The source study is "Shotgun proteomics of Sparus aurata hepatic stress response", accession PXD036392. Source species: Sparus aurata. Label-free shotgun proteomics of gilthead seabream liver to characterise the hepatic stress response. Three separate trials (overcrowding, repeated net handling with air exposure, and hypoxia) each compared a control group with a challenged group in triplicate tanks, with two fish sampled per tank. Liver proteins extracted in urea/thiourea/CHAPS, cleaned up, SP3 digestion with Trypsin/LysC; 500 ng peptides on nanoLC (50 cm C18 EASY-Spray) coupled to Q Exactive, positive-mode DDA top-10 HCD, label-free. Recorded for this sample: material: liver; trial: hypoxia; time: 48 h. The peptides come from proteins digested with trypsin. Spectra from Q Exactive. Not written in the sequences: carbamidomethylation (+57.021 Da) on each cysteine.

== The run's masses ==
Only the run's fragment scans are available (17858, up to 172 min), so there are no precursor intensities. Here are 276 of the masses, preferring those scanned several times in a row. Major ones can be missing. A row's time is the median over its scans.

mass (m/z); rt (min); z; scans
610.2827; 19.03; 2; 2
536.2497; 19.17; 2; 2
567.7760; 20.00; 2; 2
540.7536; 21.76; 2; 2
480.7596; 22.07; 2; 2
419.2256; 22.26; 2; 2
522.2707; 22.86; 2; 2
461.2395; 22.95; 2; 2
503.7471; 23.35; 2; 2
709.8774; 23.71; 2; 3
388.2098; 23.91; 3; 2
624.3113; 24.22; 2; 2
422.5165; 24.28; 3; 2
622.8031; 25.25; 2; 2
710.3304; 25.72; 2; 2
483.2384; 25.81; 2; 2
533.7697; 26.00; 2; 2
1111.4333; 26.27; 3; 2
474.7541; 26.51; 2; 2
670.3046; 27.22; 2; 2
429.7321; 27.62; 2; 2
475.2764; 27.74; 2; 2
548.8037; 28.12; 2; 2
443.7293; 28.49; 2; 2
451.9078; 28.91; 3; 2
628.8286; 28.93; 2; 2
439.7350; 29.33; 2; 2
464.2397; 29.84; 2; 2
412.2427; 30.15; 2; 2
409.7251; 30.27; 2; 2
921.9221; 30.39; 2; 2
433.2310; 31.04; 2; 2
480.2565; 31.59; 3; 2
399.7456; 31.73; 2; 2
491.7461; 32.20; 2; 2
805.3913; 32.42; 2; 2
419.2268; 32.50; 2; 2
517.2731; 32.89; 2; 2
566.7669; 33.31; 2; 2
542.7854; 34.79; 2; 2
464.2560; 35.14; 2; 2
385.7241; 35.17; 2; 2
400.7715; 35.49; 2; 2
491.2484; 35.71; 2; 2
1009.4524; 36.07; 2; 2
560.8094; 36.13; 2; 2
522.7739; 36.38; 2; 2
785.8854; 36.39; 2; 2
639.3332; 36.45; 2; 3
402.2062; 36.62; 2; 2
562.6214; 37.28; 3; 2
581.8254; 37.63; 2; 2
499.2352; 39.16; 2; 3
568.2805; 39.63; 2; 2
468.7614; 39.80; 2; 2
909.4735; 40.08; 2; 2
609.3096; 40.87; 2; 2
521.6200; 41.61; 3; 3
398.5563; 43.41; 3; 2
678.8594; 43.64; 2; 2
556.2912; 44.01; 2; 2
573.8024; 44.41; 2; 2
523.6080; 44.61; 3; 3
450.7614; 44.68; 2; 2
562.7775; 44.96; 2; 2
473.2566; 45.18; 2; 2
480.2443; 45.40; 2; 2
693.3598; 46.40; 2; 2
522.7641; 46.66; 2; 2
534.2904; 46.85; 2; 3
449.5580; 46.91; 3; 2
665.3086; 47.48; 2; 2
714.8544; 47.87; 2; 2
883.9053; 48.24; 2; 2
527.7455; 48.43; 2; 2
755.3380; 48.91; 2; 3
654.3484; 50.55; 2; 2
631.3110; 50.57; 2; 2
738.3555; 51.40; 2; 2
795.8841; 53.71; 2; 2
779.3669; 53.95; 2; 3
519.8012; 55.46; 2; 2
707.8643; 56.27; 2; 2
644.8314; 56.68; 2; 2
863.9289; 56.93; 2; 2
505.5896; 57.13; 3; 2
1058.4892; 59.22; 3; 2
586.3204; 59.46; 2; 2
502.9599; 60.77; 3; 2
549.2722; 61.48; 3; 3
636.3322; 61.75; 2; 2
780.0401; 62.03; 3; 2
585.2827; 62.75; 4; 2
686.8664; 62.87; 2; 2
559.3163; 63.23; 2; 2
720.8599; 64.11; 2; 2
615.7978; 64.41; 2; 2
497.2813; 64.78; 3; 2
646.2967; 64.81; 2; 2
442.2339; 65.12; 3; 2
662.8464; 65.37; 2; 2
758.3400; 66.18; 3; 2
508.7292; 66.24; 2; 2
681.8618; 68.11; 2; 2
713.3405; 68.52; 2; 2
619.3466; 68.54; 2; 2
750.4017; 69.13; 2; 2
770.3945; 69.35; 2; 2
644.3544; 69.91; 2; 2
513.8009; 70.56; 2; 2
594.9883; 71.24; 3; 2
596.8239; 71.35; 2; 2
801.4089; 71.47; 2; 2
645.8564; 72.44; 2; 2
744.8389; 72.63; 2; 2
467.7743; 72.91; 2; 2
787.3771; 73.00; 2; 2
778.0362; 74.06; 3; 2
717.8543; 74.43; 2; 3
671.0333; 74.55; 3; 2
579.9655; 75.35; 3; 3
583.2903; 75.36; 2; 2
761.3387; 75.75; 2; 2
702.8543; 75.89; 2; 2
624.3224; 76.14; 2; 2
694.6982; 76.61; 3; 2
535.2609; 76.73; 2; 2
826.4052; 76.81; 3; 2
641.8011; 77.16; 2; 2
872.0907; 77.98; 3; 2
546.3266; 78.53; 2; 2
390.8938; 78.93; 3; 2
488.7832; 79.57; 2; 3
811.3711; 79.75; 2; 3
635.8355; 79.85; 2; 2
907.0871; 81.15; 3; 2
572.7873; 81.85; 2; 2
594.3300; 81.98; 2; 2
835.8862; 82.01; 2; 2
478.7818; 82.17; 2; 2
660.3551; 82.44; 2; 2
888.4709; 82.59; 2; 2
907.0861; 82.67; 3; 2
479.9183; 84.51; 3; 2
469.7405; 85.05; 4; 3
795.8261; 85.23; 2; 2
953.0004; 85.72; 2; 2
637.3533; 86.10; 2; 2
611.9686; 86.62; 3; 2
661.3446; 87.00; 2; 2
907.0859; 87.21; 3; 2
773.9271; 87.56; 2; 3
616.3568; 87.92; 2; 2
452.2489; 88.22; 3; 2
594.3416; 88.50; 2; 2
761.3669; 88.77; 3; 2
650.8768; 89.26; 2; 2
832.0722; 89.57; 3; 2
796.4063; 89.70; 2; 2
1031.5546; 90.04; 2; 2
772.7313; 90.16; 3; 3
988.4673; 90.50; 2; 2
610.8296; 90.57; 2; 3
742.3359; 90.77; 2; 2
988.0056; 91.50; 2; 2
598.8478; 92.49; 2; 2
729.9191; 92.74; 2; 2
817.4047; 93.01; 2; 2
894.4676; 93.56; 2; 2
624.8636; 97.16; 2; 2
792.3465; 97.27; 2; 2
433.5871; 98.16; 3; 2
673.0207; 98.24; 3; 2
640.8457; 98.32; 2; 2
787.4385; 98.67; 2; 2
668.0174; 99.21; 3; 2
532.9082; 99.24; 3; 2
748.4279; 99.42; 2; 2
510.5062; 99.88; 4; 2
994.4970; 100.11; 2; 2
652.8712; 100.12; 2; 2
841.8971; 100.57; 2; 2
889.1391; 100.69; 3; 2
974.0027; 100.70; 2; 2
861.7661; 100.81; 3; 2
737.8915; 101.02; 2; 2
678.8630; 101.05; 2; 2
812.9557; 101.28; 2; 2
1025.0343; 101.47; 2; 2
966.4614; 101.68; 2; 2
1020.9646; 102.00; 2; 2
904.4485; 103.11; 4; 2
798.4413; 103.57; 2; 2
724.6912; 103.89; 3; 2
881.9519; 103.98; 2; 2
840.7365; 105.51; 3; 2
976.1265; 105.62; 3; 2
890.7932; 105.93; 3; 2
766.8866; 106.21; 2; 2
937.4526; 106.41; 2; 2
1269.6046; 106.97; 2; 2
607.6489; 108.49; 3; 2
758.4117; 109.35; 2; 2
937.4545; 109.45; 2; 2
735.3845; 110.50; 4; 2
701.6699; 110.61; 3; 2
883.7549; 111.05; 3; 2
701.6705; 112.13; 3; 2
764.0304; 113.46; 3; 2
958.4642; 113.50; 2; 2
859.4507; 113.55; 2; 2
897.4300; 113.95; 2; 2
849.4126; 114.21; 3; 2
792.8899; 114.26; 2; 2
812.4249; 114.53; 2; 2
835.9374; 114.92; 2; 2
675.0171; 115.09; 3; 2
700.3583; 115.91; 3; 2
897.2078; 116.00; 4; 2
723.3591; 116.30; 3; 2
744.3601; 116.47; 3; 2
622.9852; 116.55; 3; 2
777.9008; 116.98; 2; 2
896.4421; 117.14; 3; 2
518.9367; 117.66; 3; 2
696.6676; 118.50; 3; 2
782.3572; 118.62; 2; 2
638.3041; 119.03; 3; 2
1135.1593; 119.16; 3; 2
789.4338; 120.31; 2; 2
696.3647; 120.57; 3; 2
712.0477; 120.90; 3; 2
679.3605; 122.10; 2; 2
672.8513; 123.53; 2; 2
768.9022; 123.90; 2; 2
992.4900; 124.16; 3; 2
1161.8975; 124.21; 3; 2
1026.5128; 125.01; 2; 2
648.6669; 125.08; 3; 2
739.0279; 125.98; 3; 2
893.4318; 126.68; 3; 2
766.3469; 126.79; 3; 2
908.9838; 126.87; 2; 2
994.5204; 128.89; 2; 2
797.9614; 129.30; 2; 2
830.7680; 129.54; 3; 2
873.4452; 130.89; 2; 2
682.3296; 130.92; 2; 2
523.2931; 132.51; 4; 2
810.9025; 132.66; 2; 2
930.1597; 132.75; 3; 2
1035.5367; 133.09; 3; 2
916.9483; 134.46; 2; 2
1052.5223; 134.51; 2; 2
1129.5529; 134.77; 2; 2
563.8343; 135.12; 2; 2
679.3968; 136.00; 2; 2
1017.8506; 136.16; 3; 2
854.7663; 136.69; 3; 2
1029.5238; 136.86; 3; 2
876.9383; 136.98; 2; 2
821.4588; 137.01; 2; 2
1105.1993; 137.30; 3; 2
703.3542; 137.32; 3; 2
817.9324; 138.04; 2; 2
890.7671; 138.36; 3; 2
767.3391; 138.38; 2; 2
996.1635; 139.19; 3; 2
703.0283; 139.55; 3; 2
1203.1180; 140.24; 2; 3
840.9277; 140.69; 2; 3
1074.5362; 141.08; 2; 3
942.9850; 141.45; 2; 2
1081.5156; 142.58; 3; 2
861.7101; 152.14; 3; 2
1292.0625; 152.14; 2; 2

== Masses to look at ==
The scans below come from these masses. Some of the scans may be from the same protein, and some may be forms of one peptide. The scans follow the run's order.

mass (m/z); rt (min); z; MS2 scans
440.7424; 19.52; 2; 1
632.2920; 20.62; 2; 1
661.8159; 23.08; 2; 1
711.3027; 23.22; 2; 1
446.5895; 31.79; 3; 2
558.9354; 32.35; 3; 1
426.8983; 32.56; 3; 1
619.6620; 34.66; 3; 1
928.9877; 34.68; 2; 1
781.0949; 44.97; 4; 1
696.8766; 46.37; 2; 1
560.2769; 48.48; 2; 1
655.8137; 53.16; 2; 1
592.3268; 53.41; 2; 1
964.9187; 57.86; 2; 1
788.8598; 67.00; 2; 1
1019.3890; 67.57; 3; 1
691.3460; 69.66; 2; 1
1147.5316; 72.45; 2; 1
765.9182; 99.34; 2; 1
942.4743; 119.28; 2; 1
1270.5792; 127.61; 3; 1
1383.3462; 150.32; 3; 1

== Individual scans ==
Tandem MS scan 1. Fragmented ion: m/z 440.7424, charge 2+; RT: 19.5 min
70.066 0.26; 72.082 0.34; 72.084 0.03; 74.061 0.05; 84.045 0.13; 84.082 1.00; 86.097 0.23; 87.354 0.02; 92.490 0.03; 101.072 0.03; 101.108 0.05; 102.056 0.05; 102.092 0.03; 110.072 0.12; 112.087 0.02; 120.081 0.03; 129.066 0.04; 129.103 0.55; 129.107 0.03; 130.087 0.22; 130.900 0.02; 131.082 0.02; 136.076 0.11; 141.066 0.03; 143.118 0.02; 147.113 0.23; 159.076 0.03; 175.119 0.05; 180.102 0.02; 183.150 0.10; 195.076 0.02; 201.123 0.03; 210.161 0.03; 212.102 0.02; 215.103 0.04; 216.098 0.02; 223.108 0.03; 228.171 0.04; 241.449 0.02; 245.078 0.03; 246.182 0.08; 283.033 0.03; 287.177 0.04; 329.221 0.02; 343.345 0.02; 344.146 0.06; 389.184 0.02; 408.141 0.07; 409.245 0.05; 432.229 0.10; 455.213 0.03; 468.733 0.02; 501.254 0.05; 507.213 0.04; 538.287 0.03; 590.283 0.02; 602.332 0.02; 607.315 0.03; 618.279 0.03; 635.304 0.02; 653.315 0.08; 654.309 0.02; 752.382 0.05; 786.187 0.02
Marked peaks:
- 147.113: y1 +K
- 246.182: y2 +V
- 409.245: y3 +Y
- 538.287: y4 +E
- 653.315: y5 +D
- 752.382: y6 +V
- 228.171: b2 +KV
- 635.304: b5 +DEY
- 129.103: y1-H2O
- 130.087: y1-NH3
- 210.161: b2-H2O
- 455.213: b4-NH3
- 618.279: b5-NH3
- 101.108: a1
- 432.229: precursor-NH3++
- 344.146: int(VDE)
- 408.141: int(DEY)
- 507.213: int(VDEY)
- 72.082: V immonium
- 84.045: E-H2O immonium
- 84.082: K-NH3 immonium
- 102.056: E immonium
- 136.076: Y immonium
Peptide candidates:
#1 KVDEYVK (confidence 99%)
Source protein: Sorbitol dehydrogenase (SORD, A0A671VAM2)

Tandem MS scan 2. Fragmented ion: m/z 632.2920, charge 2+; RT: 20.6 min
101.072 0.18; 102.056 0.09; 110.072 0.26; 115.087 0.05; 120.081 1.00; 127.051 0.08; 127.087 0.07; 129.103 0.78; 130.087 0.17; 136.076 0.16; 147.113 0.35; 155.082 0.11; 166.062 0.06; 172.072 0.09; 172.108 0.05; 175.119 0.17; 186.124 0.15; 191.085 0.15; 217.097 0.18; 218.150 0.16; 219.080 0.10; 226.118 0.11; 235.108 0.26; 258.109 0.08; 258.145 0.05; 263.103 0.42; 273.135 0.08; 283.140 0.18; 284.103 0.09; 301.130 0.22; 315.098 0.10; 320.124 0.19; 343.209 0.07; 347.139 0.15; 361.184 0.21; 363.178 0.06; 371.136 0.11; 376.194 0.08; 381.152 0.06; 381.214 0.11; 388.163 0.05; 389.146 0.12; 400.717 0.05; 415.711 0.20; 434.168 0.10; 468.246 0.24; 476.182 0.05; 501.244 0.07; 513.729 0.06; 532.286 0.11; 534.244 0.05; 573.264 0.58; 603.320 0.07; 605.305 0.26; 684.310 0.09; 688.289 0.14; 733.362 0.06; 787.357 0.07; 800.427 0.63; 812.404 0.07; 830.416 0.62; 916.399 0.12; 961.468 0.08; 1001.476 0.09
Marked peaks:
- 147.113: y1 +K
- 218.150: y2 +A
- 381.214: y3 +Y
- 468.246: y4 +S
- 605.305: y5 +H
- 733.362: y6 +Q
- 830.416: y7 +P
- 415.711: y7++
- 1001.476: y9 +GN
- 501.244: y9++
- 263.103: b2 +FD
- 320.124: b3 +G
- 434.168: b4 +N
- 129.103: y1-H2O
- 130.087: y1-NH3
- 812.404: y7-H2O
- 235.108: a2
- 172.072: int(GN)
- 226.118: int(PQ)
- 363.178: int(PQH)
- 388.163: int(HSY)
- 684.310: int(PQHSYA)
- 101.072: Q immonium
- 110.072: H immonium
- 120.081: F immonium
- 136.076: Y immonium
Peptide candidates:
#1 FDGNPQHSYAK (confidence 99%)
Source protein: Cysteine--tRNA ligase, cytoplasmic (CARS1, A0A671X7Q2)

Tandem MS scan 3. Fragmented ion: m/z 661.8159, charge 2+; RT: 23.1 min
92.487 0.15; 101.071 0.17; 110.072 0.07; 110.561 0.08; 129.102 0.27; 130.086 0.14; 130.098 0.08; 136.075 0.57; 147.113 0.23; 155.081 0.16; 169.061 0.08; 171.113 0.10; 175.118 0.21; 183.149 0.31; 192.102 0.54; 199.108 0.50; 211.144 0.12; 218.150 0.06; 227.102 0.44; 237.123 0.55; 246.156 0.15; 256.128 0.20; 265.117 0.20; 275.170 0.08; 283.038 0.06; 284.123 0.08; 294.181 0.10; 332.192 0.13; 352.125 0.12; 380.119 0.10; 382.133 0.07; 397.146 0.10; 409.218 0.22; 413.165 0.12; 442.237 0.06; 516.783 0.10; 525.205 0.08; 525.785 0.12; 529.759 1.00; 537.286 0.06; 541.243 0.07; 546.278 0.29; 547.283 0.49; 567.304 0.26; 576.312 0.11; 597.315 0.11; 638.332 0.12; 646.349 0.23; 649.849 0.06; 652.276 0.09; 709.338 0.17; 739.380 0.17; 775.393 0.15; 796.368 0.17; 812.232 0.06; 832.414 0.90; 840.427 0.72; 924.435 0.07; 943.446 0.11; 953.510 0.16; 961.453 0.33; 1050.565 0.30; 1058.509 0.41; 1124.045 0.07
Marked peaks:
- 147.113: y1 +K
- 218.150: y2 +A
- 275.170: y3 +G
- 332.192: y4 +G
- 547.283: y6 +SQ
- 646.349: y7 +V
- 775.393: y8 +E
- 832.414: y9 +G
- 961.453: y10 +E
- 1058.509: y11 +P
- 529.759: y11++
- 265.117: b2 +YT
- 129.102: y1-H2O
- 130.086: y1-NH3
- 943.446: y10-H2O
- 237.123: a2
- 171.113: int(TP-CO)
- 199.108: int(TP)
- 227.102: int(PE)
- 284.123: int(PEG)
- 413.165: int(PEGE)
- 101.071: Q immonium
- 136.075: Y immonium
Peptide candidates:
#1 YTPEGEVSQGGAK (confidence 99%)
Source protein: Calcium-transporting ATPase (atp2a1l, A0A671YMD2)

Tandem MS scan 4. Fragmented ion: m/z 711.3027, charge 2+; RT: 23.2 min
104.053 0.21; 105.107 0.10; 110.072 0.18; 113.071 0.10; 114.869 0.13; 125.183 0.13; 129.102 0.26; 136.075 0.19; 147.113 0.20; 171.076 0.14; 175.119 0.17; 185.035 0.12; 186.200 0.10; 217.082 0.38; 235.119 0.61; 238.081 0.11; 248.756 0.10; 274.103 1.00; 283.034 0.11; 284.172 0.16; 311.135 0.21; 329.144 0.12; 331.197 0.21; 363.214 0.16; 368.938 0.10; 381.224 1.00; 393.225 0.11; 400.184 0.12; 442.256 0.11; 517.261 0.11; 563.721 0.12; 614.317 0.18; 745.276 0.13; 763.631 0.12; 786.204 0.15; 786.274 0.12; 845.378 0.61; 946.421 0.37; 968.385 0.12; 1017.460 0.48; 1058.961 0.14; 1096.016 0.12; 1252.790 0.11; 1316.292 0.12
Marked peaks:
- 147.113: y1 +K
- 284.172: y2 +H
- 381.224: y3 +P
- 845.378: y7
- 946.421: y8 +T
- 1017.460: y9 +A
- 217.082: b2 +TD
- 274.103: b3 +G
- 129.102: y1-H2O
- 363.214: y3-H2O
- 235.119: int(PH)
- 104.053: M immonium
- 110.072: H immonium
- 136.075: Y immonium
Peptide candidates:
#1 TDGMATGYEDPHK (confidence 99%)
Source protein: Heterogeneous nuclear ribonucleoprotein L (HNRNPL, A0A671URG9)

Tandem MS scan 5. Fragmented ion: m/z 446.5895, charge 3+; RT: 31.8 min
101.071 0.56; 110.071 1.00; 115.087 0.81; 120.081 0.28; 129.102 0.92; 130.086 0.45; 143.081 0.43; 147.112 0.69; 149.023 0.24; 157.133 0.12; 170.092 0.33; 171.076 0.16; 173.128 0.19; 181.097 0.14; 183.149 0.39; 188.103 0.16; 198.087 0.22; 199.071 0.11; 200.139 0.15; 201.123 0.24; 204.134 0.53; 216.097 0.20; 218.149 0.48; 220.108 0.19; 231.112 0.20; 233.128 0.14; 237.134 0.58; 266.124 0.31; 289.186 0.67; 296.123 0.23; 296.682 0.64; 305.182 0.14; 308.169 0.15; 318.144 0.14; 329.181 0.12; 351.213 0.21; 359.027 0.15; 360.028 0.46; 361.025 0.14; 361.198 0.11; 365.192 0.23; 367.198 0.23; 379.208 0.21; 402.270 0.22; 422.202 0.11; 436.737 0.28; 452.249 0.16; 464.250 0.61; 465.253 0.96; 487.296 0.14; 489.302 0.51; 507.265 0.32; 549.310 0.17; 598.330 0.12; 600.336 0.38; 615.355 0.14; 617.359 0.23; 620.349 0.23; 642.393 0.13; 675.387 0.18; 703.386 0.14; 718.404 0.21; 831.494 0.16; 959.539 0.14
Marked peaks:
- 147.112: y1 +K
- 218.149: y2 +A
- 289.186: y3 +A
- 402.270: y4 +L
- 489.302: y5 +S
- 617.359: y6 +Q
- 718.404: y7 +T
- 831.494: y8 +L
- 143.081: b2 +AA
- 379.208: b4 +VH
- 507.265: b5 +Q
- 620.349: b6 +L
- 361.198: b7++ +T
- 129.102: y1-H2O
- 130.086: y1-NH3
- 200.139: y2-H2O
- 201.123: y2-NH3
- 600.336: y6-NH3
- 703.386: b7-H2O
- 115.087: a2
- 351.213: a4
- 308.169: int(AVH)
- 329.181: int(QSL)
- 365.192: int(VHQ)
- 101.071: Q immonium
- 110.071: H immonium
Peptide candidates:
#1 AAVHQLTQSLAAK (confidence 99%)
Source protein: Dihydropteridine reductase (QDPR, A0A671W1N9)

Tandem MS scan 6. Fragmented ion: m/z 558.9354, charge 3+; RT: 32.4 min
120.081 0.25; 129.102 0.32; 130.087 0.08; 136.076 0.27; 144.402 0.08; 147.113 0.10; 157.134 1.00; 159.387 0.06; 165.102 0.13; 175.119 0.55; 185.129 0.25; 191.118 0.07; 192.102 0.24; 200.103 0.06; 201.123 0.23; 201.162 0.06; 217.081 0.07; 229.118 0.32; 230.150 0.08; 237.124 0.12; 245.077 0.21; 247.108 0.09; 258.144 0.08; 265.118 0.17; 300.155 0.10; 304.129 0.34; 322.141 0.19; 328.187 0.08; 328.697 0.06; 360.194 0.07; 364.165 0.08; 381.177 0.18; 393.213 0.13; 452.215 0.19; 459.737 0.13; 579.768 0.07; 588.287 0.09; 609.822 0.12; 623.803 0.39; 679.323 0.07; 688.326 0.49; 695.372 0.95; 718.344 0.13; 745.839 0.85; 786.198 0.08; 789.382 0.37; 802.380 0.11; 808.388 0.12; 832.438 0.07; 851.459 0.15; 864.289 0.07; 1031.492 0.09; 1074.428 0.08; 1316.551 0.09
Marked peaks:
- 175.119: y1 +R
- 459.737: y7++
- 588.287: y9++ +QE
- 623.803: y10++ +A
- 688.326: y11++ +E
- 745.839: y12++ +D
- 802.380: y13++ +L
- 185.129: b2 +AL
- 300.155: b3 +D
- 579.768: y9-NH3++
- 679.323: y11-H2O++
- 157.134: a2
Peptide candidates:
#1 ALDEAQESREELER (confidence 99%)
Source protein: Myosin, heavy chain 11a, smooth muscle (MYH11, A0A671WNR2)

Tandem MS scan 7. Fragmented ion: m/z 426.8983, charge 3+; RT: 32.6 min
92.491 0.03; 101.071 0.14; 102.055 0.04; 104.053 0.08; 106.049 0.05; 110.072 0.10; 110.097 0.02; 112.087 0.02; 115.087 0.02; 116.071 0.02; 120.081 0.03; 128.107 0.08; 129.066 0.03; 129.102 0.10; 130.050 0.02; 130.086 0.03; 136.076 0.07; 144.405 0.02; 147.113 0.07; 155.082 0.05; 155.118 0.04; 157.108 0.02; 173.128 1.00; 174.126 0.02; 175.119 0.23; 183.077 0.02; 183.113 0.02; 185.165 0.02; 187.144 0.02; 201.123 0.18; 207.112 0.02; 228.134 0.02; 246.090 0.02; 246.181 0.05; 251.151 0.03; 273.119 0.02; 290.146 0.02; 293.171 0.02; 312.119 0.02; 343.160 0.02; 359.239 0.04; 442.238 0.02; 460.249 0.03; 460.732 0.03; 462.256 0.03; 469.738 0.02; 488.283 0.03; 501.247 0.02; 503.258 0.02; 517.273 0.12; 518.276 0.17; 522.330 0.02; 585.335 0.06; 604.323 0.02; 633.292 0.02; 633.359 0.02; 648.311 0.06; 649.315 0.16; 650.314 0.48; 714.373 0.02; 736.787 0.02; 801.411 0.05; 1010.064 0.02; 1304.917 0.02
Marked peaks:
- 175.119: y1 +R
- 359.239: y3 +AL
- 488.283: y4 +E
- 585.335: y5 +P
- 293.171: y5++
- 714.373: y6 +E
- 801.411: y7 +S
- 469.738: y8++ +H
- 604.323: y11++ +GVL
- 129.066: b2 +AG
- 228.134: b3 +V
- 460.732: b9++
- 157.108: y1-H2O
- 517.273: y9-H2O++
- 101.071: a2
- 102.055: E immonium
- 110.072: H immonium
- 112.087: R-NH3 immonium
Peptide candidates:
#1 AGVLHSEPEALR (confidence 99%)
Source protein: D-serine dehydratase (zgc:162816, A0A671YLA9)

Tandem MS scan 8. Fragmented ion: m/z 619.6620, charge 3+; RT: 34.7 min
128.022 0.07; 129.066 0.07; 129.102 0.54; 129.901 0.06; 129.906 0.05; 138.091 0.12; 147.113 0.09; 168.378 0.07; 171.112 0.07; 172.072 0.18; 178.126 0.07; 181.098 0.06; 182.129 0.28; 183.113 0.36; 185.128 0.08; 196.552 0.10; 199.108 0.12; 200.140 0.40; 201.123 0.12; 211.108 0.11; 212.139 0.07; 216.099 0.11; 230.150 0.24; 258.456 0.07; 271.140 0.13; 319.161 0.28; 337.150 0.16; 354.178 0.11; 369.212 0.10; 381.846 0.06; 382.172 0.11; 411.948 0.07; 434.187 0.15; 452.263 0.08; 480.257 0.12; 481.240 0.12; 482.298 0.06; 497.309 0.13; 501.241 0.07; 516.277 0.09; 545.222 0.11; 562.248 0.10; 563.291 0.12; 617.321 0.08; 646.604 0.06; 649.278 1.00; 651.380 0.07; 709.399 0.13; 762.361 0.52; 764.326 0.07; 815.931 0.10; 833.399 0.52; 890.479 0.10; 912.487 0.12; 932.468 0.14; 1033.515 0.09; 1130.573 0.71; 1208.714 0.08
Marked peaks:
- 147.113: y1 +K
- 319.161: y3 +GD
- 434.187: y4 +D
- 562.248: y5 +Q
- 649.278: y6 +S
- 762.361: y7 +I
- 833.399: y8 +A
- 932.468: y9 +V
- 1033.515: y10 +T
- 1130.573: y11 +P
- 129.102: y1-H2O
- 545.222: y5-NH3
- 211.108: b2-NH3
- 382.172: b4-NH3
- 480.257: b5-H2O
- 481.240: b5-NH3
- 709.399: b7-H2O
- 200.140: a2
- 171.112: int(VA)
- 172.072: int(GN)
- 181.098: int(PT-H2O)
- 183.113: int(VT-H2O)
- 185.128: int(AI)
- 199.108: int(PT)
- 201.123: int(VT)
- 212.139: int(TK-H2O)
- 216.099: int(SQ)
- 230.150: int(TK)
- 271.140: int(VGN)
- 369.212: int(PTVA)
- 482.298: int(PTVAI)
Peptide candidates:
#1 QVGNVTKPTVAISQDGDK (confidence 99%)
Source protein: Cellular retinoic acid-binding protein 1 (FABP7, A0A671TSV1)

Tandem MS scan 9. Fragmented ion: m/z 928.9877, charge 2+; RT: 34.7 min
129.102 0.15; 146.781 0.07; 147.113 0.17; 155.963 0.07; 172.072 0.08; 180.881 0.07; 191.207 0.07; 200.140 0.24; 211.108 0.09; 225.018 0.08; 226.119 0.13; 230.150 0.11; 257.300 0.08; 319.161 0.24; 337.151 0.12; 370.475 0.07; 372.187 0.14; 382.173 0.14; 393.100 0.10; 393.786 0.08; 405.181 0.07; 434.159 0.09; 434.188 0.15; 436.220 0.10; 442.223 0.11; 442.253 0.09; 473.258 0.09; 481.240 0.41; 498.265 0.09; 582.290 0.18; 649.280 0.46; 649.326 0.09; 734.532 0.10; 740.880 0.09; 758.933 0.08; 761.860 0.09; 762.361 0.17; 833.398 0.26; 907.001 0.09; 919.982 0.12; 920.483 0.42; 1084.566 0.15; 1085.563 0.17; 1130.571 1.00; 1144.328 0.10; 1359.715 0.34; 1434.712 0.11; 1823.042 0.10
Same neutral mass as scan 8, at another charge and at about the same time. The peaks in common include that scan's y1, y3, y4, y6, y7, y8 and y11.
Marked peaks:
- 147.113: y1 +K
- 319.161: y3 +GD
- 434.188: y4 +D
- 649.280: y6 +SQ
- 762.361: y7 +I
- 833.398: y8 +A
- 1130.571: y11 +PTV
- 1359.715: y13 +TK
- 498.265: b5
- 129.102: y1-H2O
- 211.108: b2-NH3
- 382.173: b4-NH3
- 481.240: b5-NH3
- 582.290: b6-NH3
- 200.140: a2
- 919.982: precursor-H2O++
- 920.483: precursor-NH3++
- 172.072: int(GN)
- 230.150: int(TK)
- 372.187: int(GNVT)
Peptide candidates:
#1 QVGNVTKPTVAISQDGDK (confidence 90%)
Source protein: Cellular retinoic acid-binding protein 1 (FABP7, A0A671TSV1)

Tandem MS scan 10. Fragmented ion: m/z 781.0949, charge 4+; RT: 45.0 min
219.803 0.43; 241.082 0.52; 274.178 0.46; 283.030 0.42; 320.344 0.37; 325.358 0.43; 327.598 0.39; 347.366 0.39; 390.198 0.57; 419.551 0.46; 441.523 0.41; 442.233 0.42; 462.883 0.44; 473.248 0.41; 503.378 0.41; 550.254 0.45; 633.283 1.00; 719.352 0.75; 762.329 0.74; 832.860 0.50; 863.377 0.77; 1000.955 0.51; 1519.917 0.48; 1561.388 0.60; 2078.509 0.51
Marked peaks:
- 390.198: y4
- 633.283: y7 +GGE
- 762.329: y8 +E
- 863.377: y9 +T
- 1000.955: b17++
Peptide candidates:
#1 LQPHPGLEKPEEEEEEEEETEGGEEGGK (confidence 60%)
Source protein: Malectin (MLEC, A0A671X893), if the peptide is right

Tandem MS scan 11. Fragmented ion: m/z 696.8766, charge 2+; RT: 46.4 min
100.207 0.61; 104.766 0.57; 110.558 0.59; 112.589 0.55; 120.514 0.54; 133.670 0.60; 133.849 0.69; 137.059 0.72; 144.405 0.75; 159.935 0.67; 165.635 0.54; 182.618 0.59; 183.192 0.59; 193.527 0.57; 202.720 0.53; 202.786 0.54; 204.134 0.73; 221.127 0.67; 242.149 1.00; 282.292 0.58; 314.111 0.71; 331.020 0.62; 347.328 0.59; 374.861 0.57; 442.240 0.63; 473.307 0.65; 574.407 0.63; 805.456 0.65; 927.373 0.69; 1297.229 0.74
Marked peaks:
- 204.134: y2 +GK
- 473.307: y5 +GLV
- 242.149: b2 +LQ
Peptide candidates:
#1 LQQQGYTTGLVGK (confidence 90%)
Source protein: Arylsulfatase D (ARSD, A0A671Z4E4)

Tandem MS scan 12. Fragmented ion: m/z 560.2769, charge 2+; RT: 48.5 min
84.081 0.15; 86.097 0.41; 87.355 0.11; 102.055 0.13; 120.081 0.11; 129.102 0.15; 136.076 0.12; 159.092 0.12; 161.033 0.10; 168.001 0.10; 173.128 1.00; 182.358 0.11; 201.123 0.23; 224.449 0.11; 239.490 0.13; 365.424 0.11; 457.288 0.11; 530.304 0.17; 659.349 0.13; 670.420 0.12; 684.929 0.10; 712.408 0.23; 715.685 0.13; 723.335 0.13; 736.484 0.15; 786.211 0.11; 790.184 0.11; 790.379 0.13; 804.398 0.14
Marked peaks:
- 530.304: y5
- 659.349: y6 +E
- 790.379: y7 +M
- 201.123: b2 +SL
- 173.128: a2
- 86.097: L/I immonium
- 102.055: E immonium
Peptide candidates:
#1 SLEMENAGLR (confidence 90%)
Source protein: Lamin A (LMNA, A0A671W445)

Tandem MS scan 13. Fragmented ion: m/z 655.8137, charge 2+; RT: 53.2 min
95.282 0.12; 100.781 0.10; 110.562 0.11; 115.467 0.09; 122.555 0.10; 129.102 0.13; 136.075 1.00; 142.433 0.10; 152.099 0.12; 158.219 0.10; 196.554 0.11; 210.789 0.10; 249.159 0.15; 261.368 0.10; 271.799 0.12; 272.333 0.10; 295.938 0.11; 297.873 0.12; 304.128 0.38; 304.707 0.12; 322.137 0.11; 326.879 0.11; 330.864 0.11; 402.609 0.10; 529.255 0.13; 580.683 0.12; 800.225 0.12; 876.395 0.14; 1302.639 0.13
Marked peaks:
- 529.255: y4
- 876.395: y7 +AFE
- 322.137: b3 +GTY
- 129.102: y1-H2O
- 304.128: b3-H2O
- 136.075: Y immonium
Peptide candidates:
#1 GTYLAFEHMNK (confidence 90%)
Source protein: 15-hydroxyprostaglandin dehydrogenase [NAD(+)] (zgc:56585, A0A671YDM0)

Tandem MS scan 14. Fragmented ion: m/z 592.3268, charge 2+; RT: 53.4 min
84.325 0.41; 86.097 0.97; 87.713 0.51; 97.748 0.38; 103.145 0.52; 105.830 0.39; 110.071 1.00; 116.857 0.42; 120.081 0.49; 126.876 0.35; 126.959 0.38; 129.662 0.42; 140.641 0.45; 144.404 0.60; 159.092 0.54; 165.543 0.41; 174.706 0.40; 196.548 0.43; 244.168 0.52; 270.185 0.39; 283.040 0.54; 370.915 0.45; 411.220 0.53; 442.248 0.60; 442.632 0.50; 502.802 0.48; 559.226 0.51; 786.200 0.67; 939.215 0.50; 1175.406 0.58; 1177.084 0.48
Marked peaks:
- 244.168: y2 +PK
- 559.226: b5
Peptide candidates:
#1 EEGDKRPKPK (confidence 35%)
Source protein: Ankyrin 3 (ANK3, A0A671Z1N5), if the peptide is right

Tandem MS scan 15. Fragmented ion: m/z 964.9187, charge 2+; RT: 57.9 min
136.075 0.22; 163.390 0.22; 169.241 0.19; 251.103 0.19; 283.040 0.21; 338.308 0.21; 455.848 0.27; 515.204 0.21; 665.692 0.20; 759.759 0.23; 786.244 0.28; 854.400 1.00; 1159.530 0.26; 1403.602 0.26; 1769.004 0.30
Marked peaks:
- 854.400: y8
- 1159.530: y11 +TGF
- 1403.602: y13 +DE
- 251.103: b2 +YS
- 136.075: Y immonium
Peptide candidates:
#1 YSQFDETGFPTHDAEGK (confidence 90%)
Source protein: Cysteine--tRNA ligase, cytoplasmic (CARS1, A0A671X7Q2)

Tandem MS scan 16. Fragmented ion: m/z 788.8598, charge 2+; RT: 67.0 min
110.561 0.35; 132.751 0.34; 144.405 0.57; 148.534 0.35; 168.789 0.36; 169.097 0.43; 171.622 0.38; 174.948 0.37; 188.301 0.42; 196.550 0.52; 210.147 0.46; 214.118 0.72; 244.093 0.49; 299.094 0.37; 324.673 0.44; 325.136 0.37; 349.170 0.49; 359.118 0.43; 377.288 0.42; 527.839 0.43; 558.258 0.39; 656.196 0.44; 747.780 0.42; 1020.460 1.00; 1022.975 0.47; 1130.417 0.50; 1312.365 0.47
Marked peaks:
- 349.170: y3 +SDK
- 1020.460: y8
- 214.118: b2 +VN
Peptide candidates:
#1 VNEDVNEEWISDK (confidence 90%)
Source protein: NADH-ubiquinone oxidoreductase 75 kDa subunit, mitochondrial (NDUFS1, A0A671UI22)

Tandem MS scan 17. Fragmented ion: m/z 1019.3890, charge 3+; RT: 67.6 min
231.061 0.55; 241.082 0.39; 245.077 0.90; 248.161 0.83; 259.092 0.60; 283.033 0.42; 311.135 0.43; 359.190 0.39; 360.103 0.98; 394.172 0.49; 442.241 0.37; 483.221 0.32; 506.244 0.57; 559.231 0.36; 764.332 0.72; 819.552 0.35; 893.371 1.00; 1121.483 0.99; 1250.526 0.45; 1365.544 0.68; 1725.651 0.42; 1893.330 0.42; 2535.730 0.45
Marked peaks:
- 248.161: y2 +TK
- 506.244: y4 +EE
- 764.332: y6 +EE
- 893.371: y7 +E
- 1121.483: y9 +DL
- 1250.526: y10 +E
- 1365.544: y11 +D
- 559.231: b5
- 359.190: y3-H2O
- 241.082: b2-NH3
- 311.135: b3-H2O
- 231.061: int(DD)
- 245.077: int(DE)
- 259.092: int(EE)
- 360.103: int(DED)
Peptide candidates:
#1 EQATEADEDDEVDDEDEDLEEEEETK (confidence 90%)
Source protein: Calreticulin (calr3b, A0A671YW03)

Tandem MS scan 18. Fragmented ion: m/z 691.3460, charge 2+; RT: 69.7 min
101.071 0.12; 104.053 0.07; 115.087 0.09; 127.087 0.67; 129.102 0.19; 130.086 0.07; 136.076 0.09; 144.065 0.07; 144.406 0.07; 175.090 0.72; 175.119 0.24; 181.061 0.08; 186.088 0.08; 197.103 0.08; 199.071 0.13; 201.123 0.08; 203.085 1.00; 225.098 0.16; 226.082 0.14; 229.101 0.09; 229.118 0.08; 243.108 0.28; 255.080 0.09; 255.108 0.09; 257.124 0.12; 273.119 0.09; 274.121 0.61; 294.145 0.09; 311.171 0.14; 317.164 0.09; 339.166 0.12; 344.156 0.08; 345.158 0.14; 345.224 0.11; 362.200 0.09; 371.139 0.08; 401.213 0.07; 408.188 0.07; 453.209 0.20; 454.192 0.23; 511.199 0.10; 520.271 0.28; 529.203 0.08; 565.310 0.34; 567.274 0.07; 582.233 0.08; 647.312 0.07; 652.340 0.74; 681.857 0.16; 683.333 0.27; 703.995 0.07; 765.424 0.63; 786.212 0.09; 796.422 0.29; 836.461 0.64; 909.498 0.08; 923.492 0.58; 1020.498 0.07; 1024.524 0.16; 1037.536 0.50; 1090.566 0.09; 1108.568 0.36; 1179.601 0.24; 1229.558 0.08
Marked peaks:
- 175.119: y1 +R
- 345.224: y3 +GI
- 565.310: y5 +GY
- 652.340: y6 +S
- 765.424: y7 +L
- 836.461: y8 +A
- 923.492: y9 +S
- 1037.536: y10 +N
- 1108.568: y11 +A
- 1179.601: y12 +A
- 203.085: b2 +AM
- 274.121: b3 +A
- 345.158: b4 +A
- 1090.566: y11-H2O
- 647.312: y13-NH3++
- 529.203: b6-NH3
- 175.090: a2
- 317.164: a4
- 186.088: int(AN)
- 201.123: int(LS)
- 255.108: int(ANS-H2O)
- 257.124: int(AAN)
- 273.119: int(ANS)
- 344.156: int(AANS)
- 104.053: M immonium
- 136.076: Y immonium
Peptide candidates:
#1 AMAANSALSGYGIR (confidence 99%)
Source protein: 15-hydroxyprostaglandin dehydrogenase [NAD(+)] (zgc:56585, A0A671YDM0)

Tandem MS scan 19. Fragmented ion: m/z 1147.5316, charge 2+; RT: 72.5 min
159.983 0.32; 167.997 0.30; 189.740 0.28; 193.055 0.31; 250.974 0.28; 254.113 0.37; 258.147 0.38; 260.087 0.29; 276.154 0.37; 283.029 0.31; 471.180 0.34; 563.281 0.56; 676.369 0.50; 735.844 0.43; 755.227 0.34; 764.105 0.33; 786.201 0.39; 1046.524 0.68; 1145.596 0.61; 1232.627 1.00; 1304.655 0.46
Marked peaks:
- 276.154: y2 +EK
- 563.281: y4 +TW
- 676.369: y5 +L
- 1046.524: y8 +QNQ
- 1145.596: y9 +V
- 1232.627: y10 +S
- 258.147: y2-H2O
- 471.180: b5-H2O
- 260.087: int(SGD)
Peptide candidates:
#1 QTSGDTNTDAASVQNQLTWEK (confidence 90%)
Source protein: Arylsulfatase D (ARSD, A0A671Z4E4)

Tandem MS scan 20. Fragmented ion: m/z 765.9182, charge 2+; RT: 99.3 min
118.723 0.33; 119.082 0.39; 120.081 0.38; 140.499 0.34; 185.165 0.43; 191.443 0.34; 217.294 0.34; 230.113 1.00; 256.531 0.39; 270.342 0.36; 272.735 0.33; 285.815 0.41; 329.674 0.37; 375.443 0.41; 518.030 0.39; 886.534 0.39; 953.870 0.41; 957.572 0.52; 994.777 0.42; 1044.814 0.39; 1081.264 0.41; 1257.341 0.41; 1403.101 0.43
Marked peaks:
- 886.534: y9
- 957.572: y10 +A
- 230.113: b2 +TQ
Peptide candidates:
#1 TQNVMAAASIANIVK (confidence 60%)
Source protein: T-complex protein 1 subunit alpha (TCP1, A0A671UZ95), if the peptide is right

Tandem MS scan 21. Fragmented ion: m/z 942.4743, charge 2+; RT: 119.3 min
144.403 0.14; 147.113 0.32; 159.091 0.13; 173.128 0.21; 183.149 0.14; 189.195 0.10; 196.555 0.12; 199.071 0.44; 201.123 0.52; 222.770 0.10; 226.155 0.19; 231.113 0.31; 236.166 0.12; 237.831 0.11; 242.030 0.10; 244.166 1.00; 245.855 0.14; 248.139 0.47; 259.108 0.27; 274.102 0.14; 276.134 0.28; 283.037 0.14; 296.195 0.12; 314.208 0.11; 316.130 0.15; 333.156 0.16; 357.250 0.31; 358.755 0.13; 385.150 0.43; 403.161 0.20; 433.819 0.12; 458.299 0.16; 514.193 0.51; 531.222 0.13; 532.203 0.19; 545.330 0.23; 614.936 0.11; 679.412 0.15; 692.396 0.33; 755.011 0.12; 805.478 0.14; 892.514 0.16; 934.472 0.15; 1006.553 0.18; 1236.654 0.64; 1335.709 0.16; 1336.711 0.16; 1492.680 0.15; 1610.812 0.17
Marked peaks:
- 147.113: y1 +K
- 244.166: y2 +P
- 357.250: y3 +L
- 458.299: y4 +T
- 545.330: y5 +S
- 692.396: y6 +F
- 805.478: y7 +I
- 892.514: y8 +S
- 1006.553: y9 +N
- 1236.654: y11 +TE
- 1335.709: y12 +V
- 276.134: b2 +QF
- 333.156: b3 +G
- 226.155: y2-H2O
- 259.108: b2-NH3
- 316.130: b3-NH3
- 403.161: b4-NH3
- 531.222: b5-H2O
- 532.203: b5-NH3
- 248.139: a2
- 173.128: int(VT-CO)
- 201.123: int(VT)
- 274.102: int(GSE)
- 1336.711: y12 iso1
Peptide candidates:
#1 QFGSEVTENSIFSTLPK (confidence 99%)
Source protein: Cysteine--tRNA ligase, cytoplasmic (CARS1, A0A671X7Q2)

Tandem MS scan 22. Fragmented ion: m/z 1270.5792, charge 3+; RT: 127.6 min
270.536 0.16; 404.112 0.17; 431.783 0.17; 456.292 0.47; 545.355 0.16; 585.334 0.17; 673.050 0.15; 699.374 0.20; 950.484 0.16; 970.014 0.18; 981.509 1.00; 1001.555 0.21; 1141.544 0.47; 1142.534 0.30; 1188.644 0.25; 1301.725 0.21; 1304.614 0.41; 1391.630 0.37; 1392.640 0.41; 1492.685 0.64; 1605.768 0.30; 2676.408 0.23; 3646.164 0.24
Marked peaks:
- 456.292: y4
- 585.334: y5 +E
- 699.374: y6 +N
- 981.509: y9 +PAN
- 1141.544: y10 +C
- 1304.614: y11 +Y
- 1391.630: y12 +S
- 1492.685: y13 +T
- 1605.768: y14 +I
- 1392.640: y12 iso1
Peptide candidates:
#1 ELGLSEDNPGVYNGSWGGSGEVITSYCPANNEPIAR (confidence 90%)
Source protein: aldehyde dehydrogenase (NAD(+)) (ALDH7A1, A0A671URL5)

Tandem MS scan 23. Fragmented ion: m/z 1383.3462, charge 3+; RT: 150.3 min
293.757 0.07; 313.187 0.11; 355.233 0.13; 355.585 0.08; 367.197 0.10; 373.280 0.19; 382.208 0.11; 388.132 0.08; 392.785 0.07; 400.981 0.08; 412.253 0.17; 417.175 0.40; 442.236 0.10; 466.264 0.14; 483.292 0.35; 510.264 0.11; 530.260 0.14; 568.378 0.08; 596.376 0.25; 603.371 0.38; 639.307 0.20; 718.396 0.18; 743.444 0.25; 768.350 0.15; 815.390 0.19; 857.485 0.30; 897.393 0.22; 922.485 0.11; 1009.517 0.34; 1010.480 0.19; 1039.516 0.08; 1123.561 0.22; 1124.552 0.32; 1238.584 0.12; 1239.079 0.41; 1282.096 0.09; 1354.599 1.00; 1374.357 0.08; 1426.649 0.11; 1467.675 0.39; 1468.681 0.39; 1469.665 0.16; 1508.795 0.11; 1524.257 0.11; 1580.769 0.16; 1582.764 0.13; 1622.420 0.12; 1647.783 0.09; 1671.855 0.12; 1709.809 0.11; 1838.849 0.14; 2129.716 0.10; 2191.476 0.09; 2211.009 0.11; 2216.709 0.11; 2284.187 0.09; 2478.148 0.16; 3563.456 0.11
Marked peaks:
- 373.280: y3 +LLK
- 603.371: y5 +TE
- 718.396: y6 +D
- 922.485: y8 +GF
- 1009.517: y9 +S
- 1124.552: y10 +D
- 1354.599: y12 +DD
- 1467.675: y13 +I
- 1580.769: y14 +L
- 1709.809: y15 +E
- 1838.849: y16 +E
- 1239.079: y22++
- 412.253: b4
- 483.292: b5 +A
- 596.376: b6 +I
- 743.444: b7 +F
- 857.485: b8 +N
- 466.264: b5-NH3
- 568.378: a6
- 313.187: int(LQA)
- 382.208: int(PGLN)
- 388.132: int(EEE)
- 417.175: int(PFGD)
- 510.264: int(PGLNQ)
- 530.260: int(PSTPF)
- 639.307: int(PGLNQE)
- 1468.681: y13 iso1
Peptide candidates:
#1 AVLQAIFNPSTPFGDIPGLNQEEELIDDDSGFDTELLK (confidence 90%)
Source protein: Tetratricopeptide repeat protein 36 (TTC36, A0A671XVP9)

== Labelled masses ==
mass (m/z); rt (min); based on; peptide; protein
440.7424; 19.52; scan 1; KVDEYVK; SORD
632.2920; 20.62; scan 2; FDGNPQHSYAK; CARS1
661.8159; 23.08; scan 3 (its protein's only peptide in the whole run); YTPEGEVSQGGAK; atp2a1l (rests on one peptide)
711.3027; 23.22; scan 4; TDGMATGYEDPHK; HNRNPL
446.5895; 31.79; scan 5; AAVHQLTQSLAAK; QDPR
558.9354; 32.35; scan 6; ALDEAQESREELER; MYH11
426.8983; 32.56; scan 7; AGVLHSEPEALR; D-serine dehydratase (A0A671YLA9)
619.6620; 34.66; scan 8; QVGNVTKPTVAISQDGDK; FABP7
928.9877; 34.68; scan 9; QVGNVTKPTVAISQDGDK; FABP7
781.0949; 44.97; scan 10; LQPHPGLEKPEEEEEEEEETEGGEEGGK (uncertain); MLEC, if the peptide is right
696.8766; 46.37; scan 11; LQQQGYTTGLVGK; ARSD
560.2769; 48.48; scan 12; SLEMENAGLR; LMNA
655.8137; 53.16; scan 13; GTYLAFEHMNK; 15-hydroxyprostaglandin dehydrogenase [NAD(+)] (A0A671YDM0)
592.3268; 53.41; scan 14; EEGDKRPKPK (only a guess); ANK3, if the peptide is right
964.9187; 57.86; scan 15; YSQFDETGFPTHDAEGK; CARS1
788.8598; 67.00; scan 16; VNEDVNEEWISDK; NDUFS1
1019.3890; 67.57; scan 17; EQATEADEDDEVDDEDEDLEEEEETK; calr3b
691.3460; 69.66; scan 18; AMAANSALSGYGIR; 15-hydroxyprostaglandin dehydrogenase [NAD(+)] (A0A671YDM0)
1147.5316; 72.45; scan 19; QTSGDTNTDAASVQNQLTWEK; ARSD
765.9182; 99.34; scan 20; TQNVMAAASIANIVK (uncertain); TCP1, if the peptide is right
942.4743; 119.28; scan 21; QFGSEVTENSIFSTLPK; CARS1
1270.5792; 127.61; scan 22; ELGLSEDNPGVYNGSWGGSGEVITSYCPANNEPIAR; ALDH7A1
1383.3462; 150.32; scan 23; AVLQAIFNPSTPFGDIPGLNQEEELIDDDSGFDTELLK; TTC36

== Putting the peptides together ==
- Scans 2, 15 and 21: 3 peptides of Cysteine--tRNA ligase, cytoplasmic (CARS1, A0A671X7Q2). These scans cover residues 288-304, 362-372 and 784-800 of its 832 residues.
- Scans 11 and 19: 2 peptides of Arylsulfatase D (ARSD, A0A671Z4E4). These scans cover residues 125-137 and 548-568 of its 594 residues.
- Scans 13 and 18: 2 peptides of 15-hydroxyprostaglandin dehydrogenase [NAD(+)] (zgc:56585, A0A671YDM0). These scans cover residues 175-185 and 225-238 of its 318 residues.